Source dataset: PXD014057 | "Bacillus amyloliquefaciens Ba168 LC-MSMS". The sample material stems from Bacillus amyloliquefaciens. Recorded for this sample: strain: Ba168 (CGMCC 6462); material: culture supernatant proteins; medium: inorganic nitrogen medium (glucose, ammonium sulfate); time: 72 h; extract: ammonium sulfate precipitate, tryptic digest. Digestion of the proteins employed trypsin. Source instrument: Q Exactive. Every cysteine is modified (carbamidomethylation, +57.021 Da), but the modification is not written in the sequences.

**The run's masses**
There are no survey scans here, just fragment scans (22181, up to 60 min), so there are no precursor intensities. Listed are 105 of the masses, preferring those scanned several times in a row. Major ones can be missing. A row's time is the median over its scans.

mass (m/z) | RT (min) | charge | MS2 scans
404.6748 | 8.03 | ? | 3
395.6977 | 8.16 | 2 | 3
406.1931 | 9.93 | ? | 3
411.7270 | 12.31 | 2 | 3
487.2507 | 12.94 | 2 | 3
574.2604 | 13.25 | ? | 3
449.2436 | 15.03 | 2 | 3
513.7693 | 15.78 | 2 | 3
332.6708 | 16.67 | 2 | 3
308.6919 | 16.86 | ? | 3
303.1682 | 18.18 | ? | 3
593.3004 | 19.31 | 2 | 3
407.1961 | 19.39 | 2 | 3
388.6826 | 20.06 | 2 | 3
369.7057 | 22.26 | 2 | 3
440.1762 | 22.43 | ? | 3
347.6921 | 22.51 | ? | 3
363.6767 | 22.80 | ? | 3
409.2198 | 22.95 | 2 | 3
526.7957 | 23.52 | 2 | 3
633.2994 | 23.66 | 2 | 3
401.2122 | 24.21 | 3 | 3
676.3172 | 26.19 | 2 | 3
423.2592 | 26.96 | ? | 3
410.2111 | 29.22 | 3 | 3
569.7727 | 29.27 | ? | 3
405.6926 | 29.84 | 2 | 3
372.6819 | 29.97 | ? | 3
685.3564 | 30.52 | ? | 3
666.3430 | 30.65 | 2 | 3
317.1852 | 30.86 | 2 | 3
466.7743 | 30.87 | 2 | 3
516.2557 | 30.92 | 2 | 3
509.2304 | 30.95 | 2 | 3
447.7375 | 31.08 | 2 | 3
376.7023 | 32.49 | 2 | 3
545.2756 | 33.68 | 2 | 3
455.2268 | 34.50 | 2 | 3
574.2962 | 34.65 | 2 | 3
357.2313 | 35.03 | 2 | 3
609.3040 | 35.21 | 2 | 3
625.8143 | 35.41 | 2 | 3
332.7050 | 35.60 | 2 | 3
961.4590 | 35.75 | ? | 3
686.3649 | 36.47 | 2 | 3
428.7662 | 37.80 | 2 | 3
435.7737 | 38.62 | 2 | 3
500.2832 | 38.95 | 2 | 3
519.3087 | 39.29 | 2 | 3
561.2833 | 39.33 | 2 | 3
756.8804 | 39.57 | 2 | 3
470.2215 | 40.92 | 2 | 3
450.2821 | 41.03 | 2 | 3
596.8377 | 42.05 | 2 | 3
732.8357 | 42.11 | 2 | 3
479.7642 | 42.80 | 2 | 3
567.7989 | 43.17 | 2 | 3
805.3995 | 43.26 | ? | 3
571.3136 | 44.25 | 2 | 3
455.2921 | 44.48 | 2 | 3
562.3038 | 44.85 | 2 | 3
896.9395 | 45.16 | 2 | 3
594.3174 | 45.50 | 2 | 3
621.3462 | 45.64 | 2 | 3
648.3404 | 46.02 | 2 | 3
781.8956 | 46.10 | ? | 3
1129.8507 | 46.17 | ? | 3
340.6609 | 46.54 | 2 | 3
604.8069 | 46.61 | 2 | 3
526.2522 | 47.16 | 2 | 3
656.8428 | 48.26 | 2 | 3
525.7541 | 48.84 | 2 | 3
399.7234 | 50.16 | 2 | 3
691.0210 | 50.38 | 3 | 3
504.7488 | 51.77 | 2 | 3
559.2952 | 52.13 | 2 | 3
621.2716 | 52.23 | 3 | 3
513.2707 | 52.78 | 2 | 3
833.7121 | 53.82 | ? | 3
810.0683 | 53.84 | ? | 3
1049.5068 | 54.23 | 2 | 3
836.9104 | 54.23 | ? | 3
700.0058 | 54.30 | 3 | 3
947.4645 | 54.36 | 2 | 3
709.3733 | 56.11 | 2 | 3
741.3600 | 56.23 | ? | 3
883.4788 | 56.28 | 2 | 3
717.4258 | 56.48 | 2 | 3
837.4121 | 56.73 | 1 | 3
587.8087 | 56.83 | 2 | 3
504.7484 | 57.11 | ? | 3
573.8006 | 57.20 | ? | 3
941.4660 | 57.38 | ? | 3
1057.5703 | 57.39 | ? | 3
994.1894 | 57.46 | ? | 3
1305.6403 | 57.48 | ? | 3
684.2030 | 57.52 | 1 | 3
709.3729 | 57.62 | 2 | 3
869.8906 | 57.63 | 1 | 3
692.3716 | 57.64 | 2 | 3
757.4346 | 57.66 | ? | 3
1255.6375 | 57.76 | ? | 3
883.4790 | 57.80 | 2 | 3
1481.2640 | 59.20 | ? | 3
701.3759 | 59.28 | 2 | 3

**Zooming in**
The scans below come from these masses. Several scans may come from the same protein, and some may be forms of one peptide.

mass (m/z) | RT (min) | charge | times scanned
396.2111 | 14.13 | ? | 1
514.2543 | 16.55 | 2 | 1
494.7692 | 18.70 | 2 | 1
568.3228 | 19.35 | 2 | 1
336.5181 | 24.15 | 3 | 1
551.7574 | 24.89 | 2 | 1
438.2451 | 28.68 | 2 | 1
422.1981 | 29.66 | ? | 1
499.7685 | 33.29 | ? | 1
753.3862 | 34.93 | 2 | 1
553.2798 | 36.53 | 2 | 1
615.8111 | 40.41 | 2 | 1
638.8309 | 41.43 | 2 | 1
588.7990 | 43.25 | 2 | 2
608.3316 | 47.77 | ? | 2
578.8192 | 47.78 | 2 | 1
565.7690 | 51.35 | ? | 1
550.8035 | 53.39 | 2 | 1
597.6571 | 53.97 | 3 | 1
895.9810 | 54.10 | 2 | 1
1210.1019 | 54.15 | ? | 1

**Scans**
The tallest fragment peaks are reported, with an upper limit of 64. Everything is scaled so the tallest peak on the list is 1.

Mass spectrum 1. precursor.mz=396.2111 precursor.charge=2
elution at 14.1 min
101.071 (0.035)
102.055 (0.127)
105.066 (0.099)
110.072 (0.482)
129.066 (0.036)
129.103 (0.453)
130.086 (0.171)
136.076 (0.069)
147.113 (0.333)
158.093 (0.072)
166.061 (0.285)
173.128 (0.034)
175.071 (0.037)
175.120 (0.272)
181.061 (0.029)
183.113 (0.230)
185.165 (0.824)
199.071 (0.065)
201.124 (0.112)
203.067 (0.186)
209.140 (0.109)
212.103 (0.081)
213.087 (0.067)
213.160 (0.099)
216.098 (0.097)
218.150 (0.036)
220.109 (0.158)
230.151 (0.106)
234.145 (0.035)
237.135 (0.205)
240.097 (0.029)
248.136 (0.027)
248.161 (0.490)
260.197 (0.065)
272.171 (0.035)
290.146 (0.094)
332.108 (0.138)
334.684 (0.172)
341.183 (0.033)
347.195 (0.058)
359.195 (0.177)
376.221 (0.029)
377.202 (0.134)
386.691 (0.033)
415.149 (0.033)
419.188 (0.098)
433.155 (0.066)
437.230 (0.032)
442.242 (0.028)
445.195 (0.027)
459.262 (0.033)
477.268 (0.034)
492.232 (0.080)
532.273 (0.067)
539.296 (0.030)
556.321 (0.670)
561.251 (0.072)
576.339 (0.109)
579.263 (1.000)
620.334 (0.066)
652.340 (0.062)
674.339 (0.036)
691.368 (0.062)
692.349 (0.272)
Fragment matches: 147.113 = y1 +K; 248.161 = y2 +T; 377.202 = y3 +E; 492.232 = y4 +D; 579.263 = y5 +S; 692.349 = y6 +I; 213.160 = b2 +VI; 129.103 = y1-H2O; 130.086 = y1-NH3; 230.151 = y2-H2O; 359.195 = y3-H2O; 561.251 = y5-H2O; 674.339 = y6-H2O; 185.165 = a2; 173.128 = int. IS-CO; 175.071 = int. SD-CO; 183.113 = int. IS-H2O; 201.124 = int. IS; 203.067 = int. SD; 332.108 = int. SDE; 433.155 = int. SDET; 445.195 = int. ISDE; 102.055 = E immonium
Call: VISDETK [high, 99%]
From: Cell shape-determining protein MreB (mreB, A0A9Q3LG38)

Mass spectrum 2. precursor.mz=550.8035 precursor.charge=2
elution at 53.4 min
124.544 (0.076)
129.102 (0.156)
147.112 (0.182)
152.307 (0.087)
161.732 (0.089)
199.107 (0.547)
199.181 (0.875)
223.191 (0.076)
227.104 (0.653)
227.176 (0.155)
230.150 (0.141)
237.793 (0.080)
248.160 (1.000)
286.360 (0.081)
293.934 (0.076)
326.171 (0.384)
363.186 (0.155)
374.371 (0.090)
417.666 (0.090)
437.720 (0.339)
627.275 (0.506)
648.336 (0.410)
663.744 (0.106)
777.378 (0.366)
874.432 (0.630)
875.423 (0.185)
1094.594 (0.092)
Fragment matches: 147.112 = y1 +K; 248.160 = y2 +T; 363.186 = y3 +D; 648.336 = y5 +VW; 777.378 = y6 +E; 874.432 = y7 +P; 437.720 = y7 2+; 227.176 = b2 +LL; 129.102 = y1-H2O; 230.150 = y2-H2O; 199.181 = a2; 199.107 = int. PE-CO; 227.104 = int. PE; 326.171 = int. PEV; 627.275 = int. PEVWD
Call: LLPEVWDTK [high, 99%]
From: Sporulation delaying protein family toxin (PV946_17855, A0AAP4DKI2)

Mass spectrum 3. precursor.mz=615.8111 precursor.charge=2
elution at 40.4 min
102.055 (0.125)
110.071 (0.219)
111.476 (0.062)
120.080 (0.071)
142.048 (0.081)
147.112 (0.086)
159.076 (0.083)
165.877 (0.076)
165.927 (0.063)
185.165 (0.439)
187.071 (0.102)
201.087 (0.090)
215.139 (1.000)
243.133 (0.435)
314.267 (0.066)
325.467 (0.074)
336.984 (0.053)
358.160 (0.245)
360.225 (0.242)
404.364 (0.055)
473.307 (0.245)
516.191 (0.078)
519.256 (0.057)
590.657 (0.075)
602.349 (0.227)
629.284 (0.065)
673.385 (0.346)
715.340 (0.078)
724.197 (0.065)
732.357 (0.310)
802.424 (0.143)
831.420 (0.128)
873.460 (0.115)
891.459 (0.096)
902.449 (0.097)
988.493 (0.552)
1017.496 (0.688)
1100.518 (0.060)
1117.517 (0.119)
Fragment matches: 147.112 = y1 +K; 360.225 = y3 +NV; 473.307 = y4 +L; 602.349 = y5 +E; 673.385 = y6 +A; 802.424 = y7 +E; 873.460 = y8 +A; 988.493 = y9 +D; 243.133 = b2 +LE; 358.160 = b3 +D; 1100.518 = y10-NH3; 215.139 = a2; 159.076 = int. DA-CO; 187.071 = int. DA; 201.087 = int. AE; 102.055 = E immonium
Call: LEDAEAELNVK [fairly high, 90%]
From: NlpC/P60 family protein (PV946_05475, A0AAP3YCK6)

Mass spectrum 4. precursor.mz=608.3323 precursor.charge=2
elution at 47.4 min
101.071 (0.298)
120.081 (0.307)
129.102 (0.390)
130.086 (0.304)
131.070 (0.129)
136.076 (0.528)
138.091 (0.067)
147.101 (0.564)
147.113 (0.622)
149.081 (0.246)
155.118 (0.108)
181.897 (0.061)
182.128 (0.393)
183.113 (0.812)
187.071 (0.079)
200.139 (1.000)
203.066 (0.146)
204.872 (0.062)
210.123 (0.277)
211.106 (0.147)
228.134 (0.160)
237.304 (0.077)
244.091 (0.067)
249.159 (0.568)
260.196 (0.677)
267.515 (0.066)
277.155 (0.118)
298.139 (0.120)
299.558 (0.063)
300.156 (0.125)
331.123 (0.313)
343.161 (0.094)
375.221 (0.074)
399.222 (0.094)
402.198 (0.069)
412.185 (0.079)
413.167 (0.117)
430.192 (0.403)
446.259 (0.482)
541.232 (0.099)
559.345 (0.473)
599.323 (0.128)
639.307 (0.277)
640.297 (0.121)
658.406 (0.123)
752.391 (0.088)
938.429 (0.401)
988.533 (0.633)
Fragment matches: 147.113 = y1 +K; 260.196 = y2 +I; 375.221 = y3 +D; 446.259 = y4 +A; 559.345 = y5 +I; 658.406 = y6 +V; 988.533 = y9 +SDQ; 228.134 = b2 +QV; 430.192 = b4 +SD; 129.102 = y1-H2O; 130.086 = y1-NH3; 210.123 = b2-H2O; 211.106 = b2-NH3; 298.139 = b3-NH3; 412.185 = b4-H2O; 413.167 = b4-NH3; 541.232 = b5-NH3; 639.307 = b6-H2O; 640.297 = b6-NH3; 752.391 = b7-H2O; 101.071 = a1; 200.139 = a2; 402.198 = a4; 599.323 = precursor-H2O 2+; 187.071 = int. AD; 203.066 = int. SD; 244.091 = int. DQ; 300.156 = int. IAD; 331.123 = int. SDQ; 343.161 = int. DQV; 399.222 = int. VIAD
Call: QVSDQVIADIK [high, 99%]
From: a variant or close relative of Sporulation delaying protein family toxin (PV946_17855, A0AAP4DKI2)

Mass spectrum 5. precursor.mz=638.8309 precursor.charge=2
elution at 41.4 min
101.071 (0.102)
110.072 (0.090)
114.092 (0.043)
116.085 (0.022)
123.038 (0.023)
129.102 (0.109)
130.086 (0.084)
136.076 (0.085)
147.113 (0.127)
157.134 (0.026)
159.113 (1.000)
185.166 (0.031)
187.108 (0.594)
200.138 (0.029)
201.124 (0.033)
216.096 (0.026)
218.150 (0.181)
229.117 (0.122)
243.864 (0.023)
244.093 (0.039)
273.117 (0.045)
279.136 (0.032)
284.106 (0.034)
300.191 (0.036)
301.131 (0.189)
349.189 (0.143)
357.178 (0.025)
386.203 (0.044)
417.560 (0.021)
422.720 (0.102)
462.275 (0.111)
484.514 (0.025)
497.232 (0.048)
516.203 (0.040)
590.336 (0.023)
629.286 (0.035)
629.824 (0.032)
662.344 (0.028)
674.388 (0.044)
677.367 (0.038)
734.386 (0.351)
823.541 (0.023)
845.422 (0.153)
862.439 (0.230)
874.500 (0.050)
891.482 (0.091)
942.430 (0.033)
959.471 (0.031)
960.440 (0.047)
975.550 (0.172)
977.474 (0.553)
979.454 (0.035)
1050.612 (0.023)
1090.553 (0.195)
Fragment matches: 147.113 = y1 +K; 218.150 = y2 +A; 349.189 = y3 +M; 462.275 = y4 +I; 590.336 = y5 +Q; 677.367 = y6 +S; 734.386 = y7 +G; 862.439 = y8 +Q; 977.474 = y9 +D; 1090.553 = y10 +I; 187.108 = b2 +SV; 300.191 = b3 +I; 129.102 = y1-H2O; 130.086 = y1-NH3; 200.138 = y2-H2O; 201.124 = y2-NH3; 845.422 = y8-NH3; 422.720 = y8-H2O 2+; 959.471 = y9-H2O; 960.440 = y9-NH3; 159.113 = a2; 629.824 = precursor-H2O 2+; 216.096 = int. SQ; 229.117 = int. ID; 244.093 = int. DQ; 273.117 = int. QGS; 357.178 = int. IDQ; 386.203 = int. GSQI; 101.071 = Q immonium
Call: SVIDQGSQIMAK [high, 99%]
From: Sporulation delaying protein family toxin (PV946_17855, A0AAP4DKI2)

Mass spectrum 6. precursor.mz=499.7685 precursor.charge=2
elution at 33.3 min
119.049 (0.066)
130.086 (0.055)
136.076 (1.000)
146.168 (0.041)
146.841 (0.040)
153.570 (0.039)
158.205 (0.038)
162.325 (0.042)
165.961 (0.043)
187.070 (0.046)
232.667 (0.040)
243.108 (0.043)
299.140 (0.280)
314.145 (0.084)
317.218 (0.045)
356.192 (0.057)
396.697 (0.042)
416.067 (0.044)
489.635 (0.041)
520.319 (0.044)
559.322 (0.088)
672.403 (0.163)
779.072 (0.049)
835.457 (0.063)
Fragment matches: 317.218 = y3 +AVK; 559.322 = y5 +NQ; 672.403 = y6 +I; 835.457 = y7 +Y; 130.086 = y1-NH3; 299.140 = a2; 243.108 = int. NQ; 314.145 = int. NQA; 356.192 = int. INQ; 136.076 = Y immonium
Call: YYINQAVK [high, 99%]
From: Cell shape-determining protein MreB (mreB, A0A9Q3LG38)

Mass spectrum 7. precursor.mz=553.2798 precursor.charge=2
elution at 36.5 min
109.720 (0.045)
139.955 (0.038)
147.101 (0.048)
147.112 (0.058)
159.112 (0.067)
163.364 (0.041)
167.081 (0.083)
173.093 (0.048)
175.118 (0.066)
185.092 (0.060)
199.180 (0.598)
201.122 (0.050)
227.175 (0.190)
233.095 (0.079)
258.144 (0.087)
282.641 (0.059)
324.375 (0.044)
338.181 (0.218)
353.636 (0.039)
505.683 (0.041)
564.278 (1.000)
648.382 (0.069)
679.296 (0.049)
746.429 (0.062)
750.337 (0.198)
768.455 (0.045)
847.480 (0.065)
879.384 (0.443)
Fragment matches: 175.118 = y1 +R; 338.181 = y2 +Y; 564.278 = y4 +PE; 282.641 = y4 2+; 679.296 = y5 +D; 750.337 = y6 +A; 879.384 = y7 +E; 227.175 = b2 +LL; 199.180 = a2
Call: LLEADPEYR [high, 99%]
From: Small ribosomal subunit protein uS9 (rpsI, A0AAP7N3T6)

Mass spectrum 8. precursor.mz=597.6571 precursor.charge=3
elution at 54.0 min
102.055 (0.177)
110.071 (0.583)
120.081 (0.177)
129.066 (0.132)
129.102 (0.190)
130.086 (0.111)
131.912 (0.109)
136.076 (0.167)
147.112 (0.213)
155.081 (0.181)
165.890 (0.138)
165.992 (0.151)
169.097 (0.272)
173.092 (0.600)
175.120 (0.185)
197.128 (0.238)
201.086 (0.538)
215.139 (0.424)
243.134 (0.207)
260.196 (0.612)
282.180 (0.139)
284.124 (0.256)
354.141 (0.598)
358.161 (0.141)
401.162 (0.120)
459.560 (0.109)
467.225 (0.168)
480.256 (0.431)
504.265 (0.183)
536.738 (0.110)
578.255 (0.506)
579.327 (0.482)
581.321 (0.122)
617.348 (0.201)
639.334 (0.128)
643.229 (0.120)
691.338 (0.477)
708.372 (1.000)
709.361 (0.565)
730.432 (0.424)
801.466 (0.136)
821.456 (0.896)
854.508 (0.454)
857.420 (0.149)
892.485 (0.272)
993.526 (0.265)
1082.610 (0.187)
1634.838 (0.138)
Fragment matches: 147.112 = y1 +K; 260.196 = y2 +I; 504.265 = y4 +ED; 617.348 = y5 +I; 730.432 = y6 +L; 801.466 = y7 +A; 1082.610 = y10 +PSP; 243.134 = b2 +EI; 129.102 = y1-H2O; 130.086 = y1-NH3; 578.255 = b5-H2O; 691.338 = b6-H2O; 102.055 = a1; 215.139 = a2; 282.180 = int. PAL; 354.141 = int. SEH; 358.161 = int. IED; 467.225 = int. ISEH; 639.334 = int. PALIED; 110.071 = H immonium
Call: EISEHIPSPALIEDIK [high, 99%]
From: Small ribosomal subunit protein uS9 (rpsI, A0AAP7N3T6)

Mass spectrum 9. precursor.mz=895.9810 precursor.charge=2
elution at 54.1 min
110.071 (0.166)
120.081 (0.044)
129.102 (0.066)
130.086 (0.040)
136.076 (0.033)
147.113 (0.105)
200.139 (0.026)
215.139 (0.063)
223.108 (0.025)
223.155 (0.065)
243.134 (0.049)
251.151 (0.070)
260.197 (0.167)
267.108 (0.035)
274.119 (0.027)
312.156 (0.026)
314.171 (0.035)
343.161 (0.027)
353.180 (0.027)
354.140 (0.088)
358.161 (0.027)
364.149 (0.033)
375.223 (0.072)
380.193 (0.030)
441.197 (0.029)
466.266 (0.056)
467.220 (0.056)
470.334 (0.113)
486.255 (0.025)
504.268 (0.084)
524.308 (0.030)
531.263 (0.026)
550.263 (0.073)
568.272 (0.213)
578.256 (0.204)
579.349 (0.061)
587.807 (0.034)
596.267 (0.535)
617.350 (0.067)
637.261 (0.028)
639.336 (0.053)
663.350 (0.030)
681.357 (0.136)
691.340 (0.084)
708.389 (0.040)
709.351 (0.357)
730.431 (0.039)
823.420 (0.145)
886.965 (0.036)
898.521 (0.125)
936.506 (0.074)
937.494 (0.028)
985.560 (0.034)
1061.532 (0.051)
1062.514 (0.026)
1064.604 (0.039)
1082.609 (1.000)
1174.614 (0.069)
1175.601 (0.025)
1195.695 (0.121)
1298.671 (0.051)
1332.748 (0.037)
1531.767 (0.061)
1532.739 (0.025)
The same neutral mass as scan 8, in a different charge state and at about the same time. Shared peaks include that scan's b2, y1, y2, y4, y5, y6 and y10.
Fragment matches: 147.113 = y1 +K; 260.197 = y2 +I; 375.223 = y3 +D; 504.268 = y4 +E; 617.350 = y5 +I; 730.431 = y6 +L; 898.521 = y8 +PA; 985.560 = y9 +S; 1082.609 = y10 +P; 1195.695 = y11 +I; 1332.748 = y12 +H; 243.134 = b2 +EI; 596.267 = b5 +SEH; 709.351 = b6 +I; 1061.532 = b10; 531.263 = b10 2+; 1174.614 = b11 +L; 587.807 = b11 2+; 1531.767 = b14 +IED; 129.102 = y1-H2O; 130.086 = y1-NH3; 486.255 = y4-H2O; 1064.604 = y10-H2O; 312.156 = b3-H2O; 441.197 = b4-H2O; 578.256 = b5-H2O; 691.340 = b6-H2O; 215.139 = a2; 568.272 = a5; 681.357 = a6; 886.965 = precursor-H2O 2+; 223.155 = int. HI-CO; 251.151 = int. HI; 267.108 = int. EH; 353.180 = int. PSPA; 354.140 = int. SEH; 358.161 = int. IED; 380.193 = int. EHI; 466.266 = int. PSPAL; 524.308 = int. PALIE; 579.349 = int. PSPALI; 639.336 = int. PALIED; 110.071 = H immonium
Call: EISEHIPSPALIEDIK [high, 99%]
From: Small ribosomal subunit protein uS9 (rpsI, A0AAP7N3T6)

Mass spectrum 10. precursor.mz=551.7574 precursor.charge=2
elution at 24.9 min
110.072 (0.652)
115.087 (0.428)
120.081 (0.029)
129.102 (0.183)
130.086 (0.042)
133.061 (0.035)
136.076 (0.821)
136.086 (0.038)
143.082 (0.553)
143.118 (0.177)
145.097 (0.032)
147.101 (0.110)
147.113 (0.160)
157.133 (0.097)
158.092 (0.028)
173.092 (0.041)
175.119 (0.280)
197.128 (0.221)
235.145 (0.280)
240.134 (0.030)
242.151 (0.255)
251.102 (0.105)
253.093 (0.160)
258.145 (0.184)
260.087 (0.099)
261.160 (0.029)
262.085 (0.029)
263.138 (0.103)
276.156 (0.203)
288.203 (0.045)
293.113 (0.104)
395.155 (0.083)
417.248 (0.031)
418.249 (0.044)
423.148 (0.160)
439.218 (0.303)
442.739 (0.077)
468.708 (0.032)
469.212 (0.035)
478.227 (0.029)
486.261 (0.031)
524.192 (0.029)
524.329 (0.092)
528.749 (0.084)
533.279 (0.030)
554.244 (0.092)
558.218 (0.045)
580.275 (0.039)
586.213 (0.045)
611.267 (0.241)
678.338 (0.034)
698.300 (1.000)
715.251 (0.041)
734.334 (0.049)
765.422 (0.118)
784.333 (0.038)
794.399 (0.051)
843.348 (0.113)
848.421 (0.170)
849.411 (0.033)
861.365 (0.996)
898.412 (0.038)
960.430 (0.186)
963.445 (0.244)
Fragment matches: 147.113 = y1 +K; 276.156 = y2 +E; 439.218 = y3 +Y; 554.244 = y4 +D; 611.267 = y5 +G; 698.300 = y6 +S; 861.365 = y7 +Y; 960.430 = y8 +V; 143.082 = b2 +AA; 242.151 = b3 +V; 129.102 = y1-H2O; 130.086 = y1-NH3; 258.145 = y2-H2O; 843.348 = y7-H2O; 115.087 = a2; 235.145 = int. VY-CO; 251.102 = int. YS; 260.087 = int. SGD; 263.138 = int. VY; 293.113 = int. YE; 423.148 = int. YSGD; 136.076 = Y immonium
Call: AAVYSGDYEK [high, 99%]
From: Sporulation delaying protein family toxin (PV946_17855, A0AAP4DKI2)

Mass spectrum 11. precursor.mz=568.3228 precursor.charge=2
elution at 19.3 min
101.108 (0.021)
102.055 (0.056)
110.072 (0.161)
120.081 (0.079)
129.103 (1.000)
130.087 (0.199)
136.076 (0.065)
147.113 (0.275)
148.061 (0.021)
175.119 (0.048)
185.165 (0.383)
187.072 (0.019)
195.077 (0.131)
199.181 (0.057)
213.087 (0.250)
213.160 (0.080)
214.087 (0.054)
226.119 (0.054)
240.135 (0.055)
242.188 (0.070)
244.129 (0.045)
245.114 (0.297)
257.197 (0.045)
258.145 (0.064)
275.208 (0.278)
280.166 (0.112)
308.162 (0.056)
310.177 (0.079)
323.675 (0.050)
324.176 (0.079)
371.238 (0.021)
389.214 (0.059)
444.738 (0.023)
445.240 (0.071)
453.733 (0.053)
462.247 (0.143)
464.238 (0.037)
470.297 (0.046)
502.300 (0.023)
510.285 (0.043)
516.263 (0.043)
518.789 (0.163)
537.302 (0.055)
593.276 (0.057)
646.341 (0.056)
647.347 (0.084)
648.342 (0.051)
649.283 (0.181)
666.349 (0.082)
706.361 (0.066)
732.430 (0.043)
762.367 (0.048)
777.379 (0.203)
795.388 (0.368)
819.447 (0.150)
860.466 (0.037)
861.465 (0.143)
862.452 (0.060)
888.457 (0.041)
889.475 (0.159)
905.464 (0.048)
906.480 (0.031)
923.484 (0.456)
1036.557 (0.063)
Fragment matches: 147.113 = y1 +K; 275.208 = y2 +K; 537.302 = y4 +FD; 666.349 = y5 +E; 795.388 = y6 +E; 923.484 = y7 +K; 462.247 = y7 2+; 1036.557 = y8 +L; 518.789 = y8 2+; 213.160 = b2 +VL; 470.297 = b4 +KE; 129.103 = y1-H2O; 130.087 = y1-NH3; 257.197 = y2-H2O; 648.342 = y5-H2O; 777.379 = y6-H2O; 905.464 = y7-H2O; 453.733 = y7-NH3 2+; 185.165 = a2; 240.135 = int. KE-H2O; 242.188 = int. LK; 244.129 = int. DK; 258.145 = int. KE; 101.108 = K immonium; 102.055 = E immonium; 120.081 = F immonium
Call: VLKEEFDKK [high, 99%]
From: Sporulation delaying protein family toxin (PV946_17855, A0AAP4DKI2)

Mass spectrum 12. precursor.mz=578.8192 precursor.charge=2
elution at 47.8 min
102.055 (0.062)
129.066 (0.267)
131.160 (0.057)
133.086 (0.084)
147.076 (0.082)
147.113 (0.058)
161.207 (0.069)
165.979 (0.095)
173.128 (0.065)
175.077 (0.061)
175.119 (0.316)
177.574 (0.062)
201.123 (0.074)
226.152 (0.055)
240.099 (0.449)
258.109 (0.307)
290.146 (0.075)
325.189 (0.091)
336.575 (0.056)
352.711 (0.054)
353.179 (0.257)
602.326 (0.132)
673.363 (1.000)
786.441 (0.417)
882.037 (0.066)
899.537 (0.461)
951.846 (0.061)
Fragment matches: 175.119 = y1 +R; 290.146 = y2 +D; 602.326 = y5 +NVV; 673.363 = y6 +A; 786.441 = y7 +I; 899.537 = y8 +L; 258.109 = b2 +EQ; 240.099 = b2-H2O; 353.179 = b3-H2O; 102.055 = a1
Call: EQLIANVVDR [high, 99%]
From: Sporulation delaying protein family toxin (PV946_17855, A0AAP4DKI2)

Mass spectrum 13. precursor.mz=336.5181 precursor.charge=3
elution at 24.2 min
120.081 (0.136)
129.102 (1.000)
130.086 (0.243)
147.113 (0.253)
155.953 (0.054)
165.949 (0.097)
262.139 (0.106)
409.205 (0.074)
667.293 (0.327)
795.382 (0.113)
Compared with scan 11, the neutral mass is about 128.10 Da lighter. Recurring here: that scan's y1. Moved by the same mass: scan 11's y4 to 409.205 (y3 here), y6 to 667.293 (y5 here), y7 to 795.382 (y6 here).
Fragment matches: 147.113 = y1 +K; 262.139 = y2 +D; 409.205 = y3 +F; 667.293 = y5 +EE; 795.382 = y6 +K; 129.102 = y1-H2O; 130.086 = y1-NH3; 120.081 = F immonium
Call: VLKEEFDK [high, 98%]
From: Sporulation delaying protein family toxin (PV946_17855, A0AAP4DKI2)

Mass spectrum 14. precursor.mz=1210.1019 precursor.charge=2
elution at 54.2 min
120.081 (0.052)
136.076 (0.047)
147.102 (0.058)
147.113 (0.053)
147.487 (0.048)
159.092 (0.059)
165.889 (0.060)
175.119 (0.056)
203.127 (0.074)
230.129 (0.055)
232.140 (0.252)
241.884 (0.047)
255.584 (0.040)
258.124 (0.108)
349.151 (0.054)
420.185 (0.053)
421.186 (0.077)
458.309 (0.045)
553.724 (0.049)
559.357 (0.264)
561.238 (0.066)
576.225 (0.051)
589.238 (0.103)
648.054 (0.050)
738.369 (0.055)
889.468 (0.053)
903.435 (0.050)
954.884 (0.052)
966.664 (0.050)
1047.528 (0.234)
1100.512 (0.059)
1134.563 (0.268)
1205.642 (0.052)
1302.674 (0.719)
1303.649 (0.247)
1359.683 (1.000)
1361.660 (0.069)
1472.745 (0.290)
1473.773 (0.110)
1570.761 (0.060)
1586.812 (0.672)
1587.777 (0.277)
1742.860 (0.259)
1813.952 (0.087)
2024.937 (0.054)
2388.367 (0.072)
Fragment matches: 175.119 = y1 +R; 232.140 = y2 +G; 458.309 = y4 +LI; 559.357 = y5 +T; 889.468 = y8 +NTD; 1047.528 = y10 +GT; 1134.563 = y11 +S; 1302.674 = y13 +PA; 1359.683 = y14 +G; 1472.745 = y15 +L; 1586.812 = y16 +N; 1813.952 = y19 +AGV; 258.124 = b2 +WA; 421.186 = b3 +Y; 589.238 = b5-NH3; 1100.512 = b11-NH3; 230.129 = a2; 349.151 = int. YAN; 420.185 = int. AYAN; 136.076 = Y immonium; 159.092 = W immonium
Call: WAYANAGVNLGPASGTNTDTLIGR [high, 99%]
From: NlpC/P60 family protein (PV946_05475, A0AAP3YCK6)

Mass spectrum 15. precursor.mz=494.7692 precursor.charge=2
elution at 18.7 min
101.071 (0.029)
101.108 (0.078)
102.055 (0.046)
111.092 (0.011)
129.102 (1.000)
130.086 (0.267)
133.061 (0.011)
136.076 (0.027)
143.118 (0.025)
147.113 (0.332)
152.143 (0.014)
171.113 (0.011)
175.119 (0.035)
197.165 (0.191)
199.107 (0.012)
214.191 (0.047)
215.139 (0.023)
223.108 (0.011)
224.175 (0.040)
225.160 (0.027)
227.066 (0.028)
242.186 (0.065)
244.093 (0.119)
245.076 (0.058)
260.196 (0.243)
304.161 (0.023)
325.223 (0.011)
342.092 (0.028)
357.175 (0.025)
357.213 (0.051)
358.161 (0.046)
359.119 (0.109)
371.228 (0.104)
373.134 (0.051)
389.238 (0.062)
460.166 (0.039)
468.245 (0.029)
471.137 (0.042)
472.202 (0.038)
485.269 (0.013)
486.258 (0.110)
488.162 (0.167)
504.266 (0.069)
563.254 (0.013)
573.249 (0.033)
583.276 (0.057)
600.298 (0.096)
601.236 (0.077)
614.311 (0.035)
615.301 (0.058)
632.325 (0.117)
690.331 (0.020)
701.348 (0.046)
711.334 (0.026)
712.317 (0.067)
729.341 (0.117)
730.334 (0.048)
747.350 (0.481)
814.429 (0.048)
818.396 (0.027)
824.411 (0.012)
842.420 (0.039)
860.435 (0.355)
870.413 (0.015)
Fragment matches: 147.113 = y1 +K; 260.196 = y2 +L; 389.238 = y3 +E; 504.266 = y4 +D; 632.325 = y5 +Q; 747.350 = y6 +D; 860.435 = y7 +I; 242.186 = b2 +KI; 357.213 = b3 +D; 485.269 = b4 +Q; 600.298 = b5 +D; 729.341 = b6 +E; 842.420 = b7 +L; 129.102 = y1-H2O; 130.086 = y1-NH3; 371.228 = y3-H2O; 614.311 = y5-H2O; 615.301 = y5-NH3; 224.175 = b2-H2O; 225.160 = b2-NH3; 468.245 = b4-NH3; 583.276 = b5-NH3; 711.334 = b6-H2O; 712.317 = b6-NH3; 824.411 = b7-H2O; 101.108 = a1; 214.191 = a2; 701.348 = a6; 814.429 = a7; 486.258 = precursor-NH3 2+; 227.066 = int. DE-H2O; 244.093 = int. DQ; 245.076 = int. DE; 357.175 = int. IDQ; 358.161 = int. DEL; 359.119 = int. DQD; 373.134 = int. QDE; 472.202 = int. IDQD; 488.162 = int. DQDE; 101.071 = Q immonium; 102.055 = E immonium
Call: KIDQDELK [high, 99%]
From: Sporulation delaying protein family toxin (PV946_17855, A0AAP4DKI2)

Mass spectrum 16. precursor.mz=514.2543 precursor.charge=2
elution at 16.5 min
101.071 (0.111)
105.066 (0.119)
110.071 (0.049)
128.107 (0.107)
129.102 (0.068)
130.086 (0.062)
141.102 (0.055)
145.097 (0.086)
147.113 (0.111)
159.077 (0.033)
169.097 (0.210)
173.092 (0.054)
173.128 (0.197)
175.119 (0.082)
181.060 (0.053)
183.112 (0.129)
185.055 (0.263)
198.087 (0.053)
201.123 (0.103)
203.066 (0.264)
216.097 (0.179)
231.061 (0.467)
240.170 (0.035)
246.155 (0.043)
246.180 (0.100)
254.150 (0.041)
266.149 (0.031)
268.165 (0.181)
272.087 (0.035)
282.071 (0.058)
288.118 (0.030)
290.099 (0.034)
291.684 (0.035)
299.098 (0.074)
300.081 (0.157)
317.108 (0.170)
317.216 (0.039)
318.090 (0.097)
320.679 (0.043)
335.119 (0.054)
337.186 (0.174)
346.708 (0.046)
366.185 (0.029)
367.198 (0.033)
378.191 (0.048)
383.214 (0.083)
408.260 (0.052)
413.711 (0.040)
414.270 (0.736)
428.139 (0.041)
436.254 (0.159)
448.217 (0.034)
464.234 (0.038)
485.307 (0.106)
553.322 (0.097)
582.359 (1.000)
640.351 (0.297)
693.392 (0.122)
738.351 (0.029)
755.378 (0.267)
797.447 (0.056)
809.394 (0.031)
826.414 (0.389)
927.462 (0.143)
Fragment matches: 147.113 = y1 +K; 246.180 = y2 +V; 317.216 = y3 +A; 414.270 = y4 +P; 485.307 = y5 +A; 582.359 = y6 +P; 291.684 = y6 2+; 797.447 = y8 +SQ; 231.061 = b2 +DD; 318.090 = b3 +S; 129.102 = y1-H2O; 130.086 = y1-NH3; 693.392 = y7-NH3; 300.081 = b3-H2O; 428.139 = b4-H2O; 203.066 = a2; 290.099 = a3; 141.102 = int. PA-CO; 169.097 = int. PA; 198.087 = int. SQ-H2O; 216.097 = int. SQ; 266.149 = int. PAP; 268.165 = int. PAV; 337.186 = int. PAPA; 436.254 = int. PAPAV; 101.071 = Q immonium
Call: DDSQPAPAVK [high, 99%]
From: NlpC/P60 family protein (PV946_05475, A0AAP3YCK6)

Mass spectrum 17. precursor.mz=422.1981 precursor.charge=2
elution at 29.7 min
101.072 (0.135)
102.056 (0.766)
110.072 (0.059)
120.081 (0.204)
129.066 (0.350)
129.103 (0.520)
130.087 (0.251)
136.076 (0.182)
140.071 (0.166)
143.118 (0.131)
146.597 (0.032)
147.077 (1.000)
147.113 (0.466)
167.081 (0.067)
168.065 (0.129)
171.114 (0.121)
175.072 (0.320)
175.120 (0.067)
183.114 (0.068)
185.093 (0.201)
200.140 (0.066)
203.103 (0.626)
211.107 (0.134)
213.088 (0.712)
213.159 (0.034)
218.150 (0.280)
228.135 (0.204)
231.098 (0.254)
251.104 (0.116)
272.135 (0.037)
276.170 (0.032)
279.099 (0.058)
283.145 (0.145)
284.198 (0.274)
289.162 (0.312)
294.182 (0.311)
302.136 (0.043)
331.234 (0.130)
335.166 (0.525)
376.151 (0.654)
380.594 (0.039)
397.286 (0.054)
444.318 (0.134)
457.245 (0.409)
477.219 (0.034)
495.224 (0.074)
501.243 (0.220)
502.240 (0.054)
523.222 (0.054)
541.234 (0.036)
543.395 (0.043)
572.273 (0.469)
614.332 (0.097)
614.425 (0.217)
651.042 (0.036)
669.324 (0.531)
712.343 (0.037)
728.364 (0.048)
Fragment matches: 147.113 = y1 +K; 294.182 = y2 +F; 457.245 = y3 +Y; 572.273 = y4 +D; 669.324 = y5 +P; 335.166 = y5 2+; 175.072 = b2 +SS; 129.103 = y1-H2O; 130.087 = y1-NH3; 276.170 = y2-H2O; 147.077 = a2; 376.151 = int. PDY; 523.222 = int. PDYF; 120.081 = F immonium; 136.076 = Y immonium
Call: SSPDYFK [fairly high, 90%]
From: Sporulation delaying protein family toxin (PV946_17855, A0AAP4DKI2)

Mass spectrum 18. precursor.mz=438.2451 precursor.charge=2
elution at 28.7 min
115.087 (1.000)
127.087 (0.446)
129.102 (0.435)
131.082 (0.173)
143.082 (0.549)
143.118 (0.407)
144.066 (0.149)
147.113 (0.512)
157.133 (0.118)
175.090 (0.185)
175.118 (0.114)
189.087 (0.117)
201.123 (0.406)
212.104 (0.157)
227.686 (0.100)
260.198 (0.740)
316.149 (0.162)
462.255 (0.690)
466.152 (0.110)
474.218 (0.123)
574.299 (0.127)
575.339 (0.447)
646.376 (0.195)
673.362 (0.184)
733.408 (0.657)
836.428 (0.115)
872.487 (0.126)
Fragment matches: 147.113 = y1 +K; 260.198 = y2 +L; 462.255 = y4 +SD; 575.339 = y5 +I; 646.376 = y6 +A; 733.408 = y7 +S; 143.082 = b2 +AA; 129.102 = y1-H2O; 212.104 = b3-H2O; 115.087 = a2; 201.123 = int. IS; 316.149 = int. ISD
Call: AASAISDLK [high, 99%]
From: NlpC/P60 family protein (PV946_05475, A0AAP3YCK6)

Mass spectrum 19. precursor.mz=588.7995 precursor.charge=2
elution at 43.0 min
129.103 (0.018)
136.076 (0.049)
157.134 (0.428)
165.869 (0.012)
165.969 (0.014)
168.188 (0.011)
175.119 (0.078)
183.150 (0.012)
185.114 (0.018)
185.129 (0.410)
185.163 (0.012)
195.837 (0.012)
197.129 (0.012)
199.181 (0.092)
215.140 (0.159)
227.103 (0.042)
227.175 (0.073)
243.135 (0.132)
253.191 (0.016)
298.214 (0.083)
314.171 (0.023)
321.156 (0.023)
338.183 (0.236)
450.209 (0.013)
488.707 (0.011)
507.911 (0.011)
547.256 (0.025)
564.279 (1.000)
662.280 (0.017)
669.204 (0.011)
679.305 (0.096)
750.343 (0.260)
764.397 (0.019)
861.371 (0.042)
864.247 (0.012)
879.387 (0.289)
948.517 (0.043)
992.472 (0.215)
Compared with scan 7, this peptide measures about 71.04 Da heavier. Recurring here: that scan's y1, y2, y4, y5, y6 and y7. Moved by the same mass: that scan's b2 to 298.214 (b3 here).
Fragment matches: 175.119 = y1 +R; 338.183 = y2 +Y; 564.279 = y4 +PE; 679.305 = y5 +D; 750.343 = y6 +A; 879.387 = y7 +E; 992.472 = y8 +L; 185.129 = b2 +AL; 298.214 = b3 +L; 321.156 = y2-NH3; 547.256 = y4-NH3; 662.280 = y5-NH3; 861.371 = y7-H2O; 157.134 = a2; 199.181 = int. LL-CO; 215.140 = int. LE-CO; 227.103 = int. PE; 227.175 = int. LL; 243.135 = int. LE; 314.171 = int. LEA; 136.076 = Y immonium
Call: ALLEADPEYR [high, 99%]
From: Small ribosomal subunit protein uS9 (rpsI, A0AAP7N3T6)

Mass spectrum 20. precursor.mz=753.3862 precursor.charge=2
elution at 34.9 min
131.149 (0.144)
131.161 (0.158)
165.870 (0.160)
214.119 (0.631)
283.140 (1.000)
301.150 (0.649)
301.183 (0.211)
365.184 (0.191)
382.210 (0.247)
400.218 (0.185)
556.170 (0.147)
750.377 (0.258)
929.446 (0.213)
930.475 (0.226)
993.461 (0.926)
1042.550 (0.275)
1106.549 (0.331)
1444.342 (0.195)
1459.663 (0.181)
Fragment matches: 365.184 = y3 +M(ox)AK; 750.377 = y7; 993.461 = y9 +DQ; 1106.549 = y10 +I; 214.119 = b2 +VN; 301.150 = b3 +S; 400.218 = b4 +V; 1042.550 = y10-CH4SO; 283.140 = b3-H2O; 382.210 = b4-H2O
Call: VNSVIDQGSQIM(ox)AK [fairly high, 90%]
From: Sporulation delaying protein family toxin (PV946_17855, A0AAP4DKI2)

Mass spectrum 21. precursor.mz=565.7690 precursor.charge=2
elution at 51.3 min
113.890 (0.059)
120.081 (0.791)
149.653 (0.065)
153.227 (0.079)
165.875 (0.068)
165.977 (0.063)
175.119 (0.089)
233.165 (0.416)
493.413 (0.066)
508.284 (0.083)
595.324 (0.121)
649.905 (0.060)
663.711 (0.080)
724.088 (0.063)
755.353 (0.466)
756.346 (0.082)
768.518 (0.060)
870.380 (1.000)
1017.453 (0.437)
Fragment matches: 175.119 = y1 +R; 508.284 = y4 +SFV; 595.324 = y5 +S; 755.353 = y6 +C; 870.380 = y7 +D; 1017.453 = y8 +F; 233.165 = a2; 120.081 = F immonium
Call: IFDCSSFVR [high, 99%]
From: NlpC/P60 family protein (PV946_05475, A0AAP3YCK6)

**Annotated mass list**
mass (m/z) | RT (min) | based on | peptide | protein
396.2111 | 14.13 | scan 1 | VISDETK | mreB
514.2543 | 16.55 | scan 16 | DDSQPAPAVK | NlpC/P60 family protein (A0AAP3YCK6)
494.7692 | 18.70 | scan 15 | KIDQDELK | Sporulation delaying protein family toxin (A0AAP4DKI2)
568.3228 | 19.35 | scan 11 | VLKEEFDKK | Sporulation delaying protein family toxin (A0AAP4DKI2)
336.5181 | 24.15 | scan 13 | VLKEEFDK | Sporulation delaying protein family toxin (A0AAP4DKI2)
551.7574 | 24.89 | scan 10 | AAVYSGDYEK | Sporulation delaying protein family toxin (A0AAP4DKI2)
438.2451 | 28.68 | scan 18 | AASAISDLK | NlpC/P60 family protein (A0AAP3YCK6)
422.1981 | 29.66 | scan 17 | SSPDYFK | Sporulation delaying protein family toxin (A0AAP4DKI2)
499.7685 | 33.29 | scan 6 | YYINQAVK | mreB
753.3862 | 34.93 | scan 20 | VNSVIDQGSQIM(ox)AK | Sporulation delaying protein family toxin (A0AAP4DKI2)
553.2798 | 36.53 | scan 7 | LLEADPEYR | rpsI
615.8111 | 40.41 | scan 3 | LEDAEAELNVK | NlpC/P60 family protein (A0AAP3YCK6)
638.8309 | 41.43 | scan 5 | SVIDQGSQIMAK | Sporulation delaying protein family toxin (A0AAP4DKI2)
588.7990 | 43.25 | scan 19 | ALLEADPEYR | rpsI
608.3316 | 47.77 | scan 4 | QVSDQVIADIK | a variant or close relative of Sporulation delaying protein family toxin (A0AAP4DKI2)
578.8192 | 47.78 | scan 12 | EQLIANVVDR | Sporulation delaying protein family toxin (A0AAP4DKI2)
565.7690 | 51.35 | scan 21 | IFDCSSFVR | NlpC/P60 family protein (A0AAP3YCK6)
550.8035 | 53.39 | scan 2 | LLPEVWDTK | Sporulation delaying protein family toxin (A0AAP4DKI2)
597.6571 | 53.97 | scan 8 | EISEHIPSPALIEDIK | rpsI
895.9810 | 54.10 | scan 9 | EISEHIPSPALIEDIK | rpsI
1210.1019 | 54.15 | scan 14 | WAYANAGVNLGPASGTNTDTLIGR | NlpC/P60 family protein (A0AAP3YCK6)

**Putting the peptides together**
- Scans 1 and 6: 2 peptides of Cell shape-determining protein MreB (mreB, A0A9Q3LG38). These scans cover residues 85-92 and 299-305 of its 337 residues.
- Scans 2, 4, 5, 10, 11, 12, 13, 15, 17 and 20: 10 peptides of Sporulation delaying protein family toxin (PV946_17855, A0AAP4DKI2) or of its close relatives.
- Scans 3, 14, 16, 18 and 21: 5 peptides of NlpC/P60 family protein (PV946_05475, A0AAP3YCK6). These scans cover residues 177-187, 226-234, 282-291 and 371-403 of its 470 residues.
- Scans 7, 8, 9 and 19: 3 peptides of Small ribosomal subunit protein uS9 (rpsI, A0AAP7N3T6). These scans cover residues 34-49 and 86-95 of its 130 residues.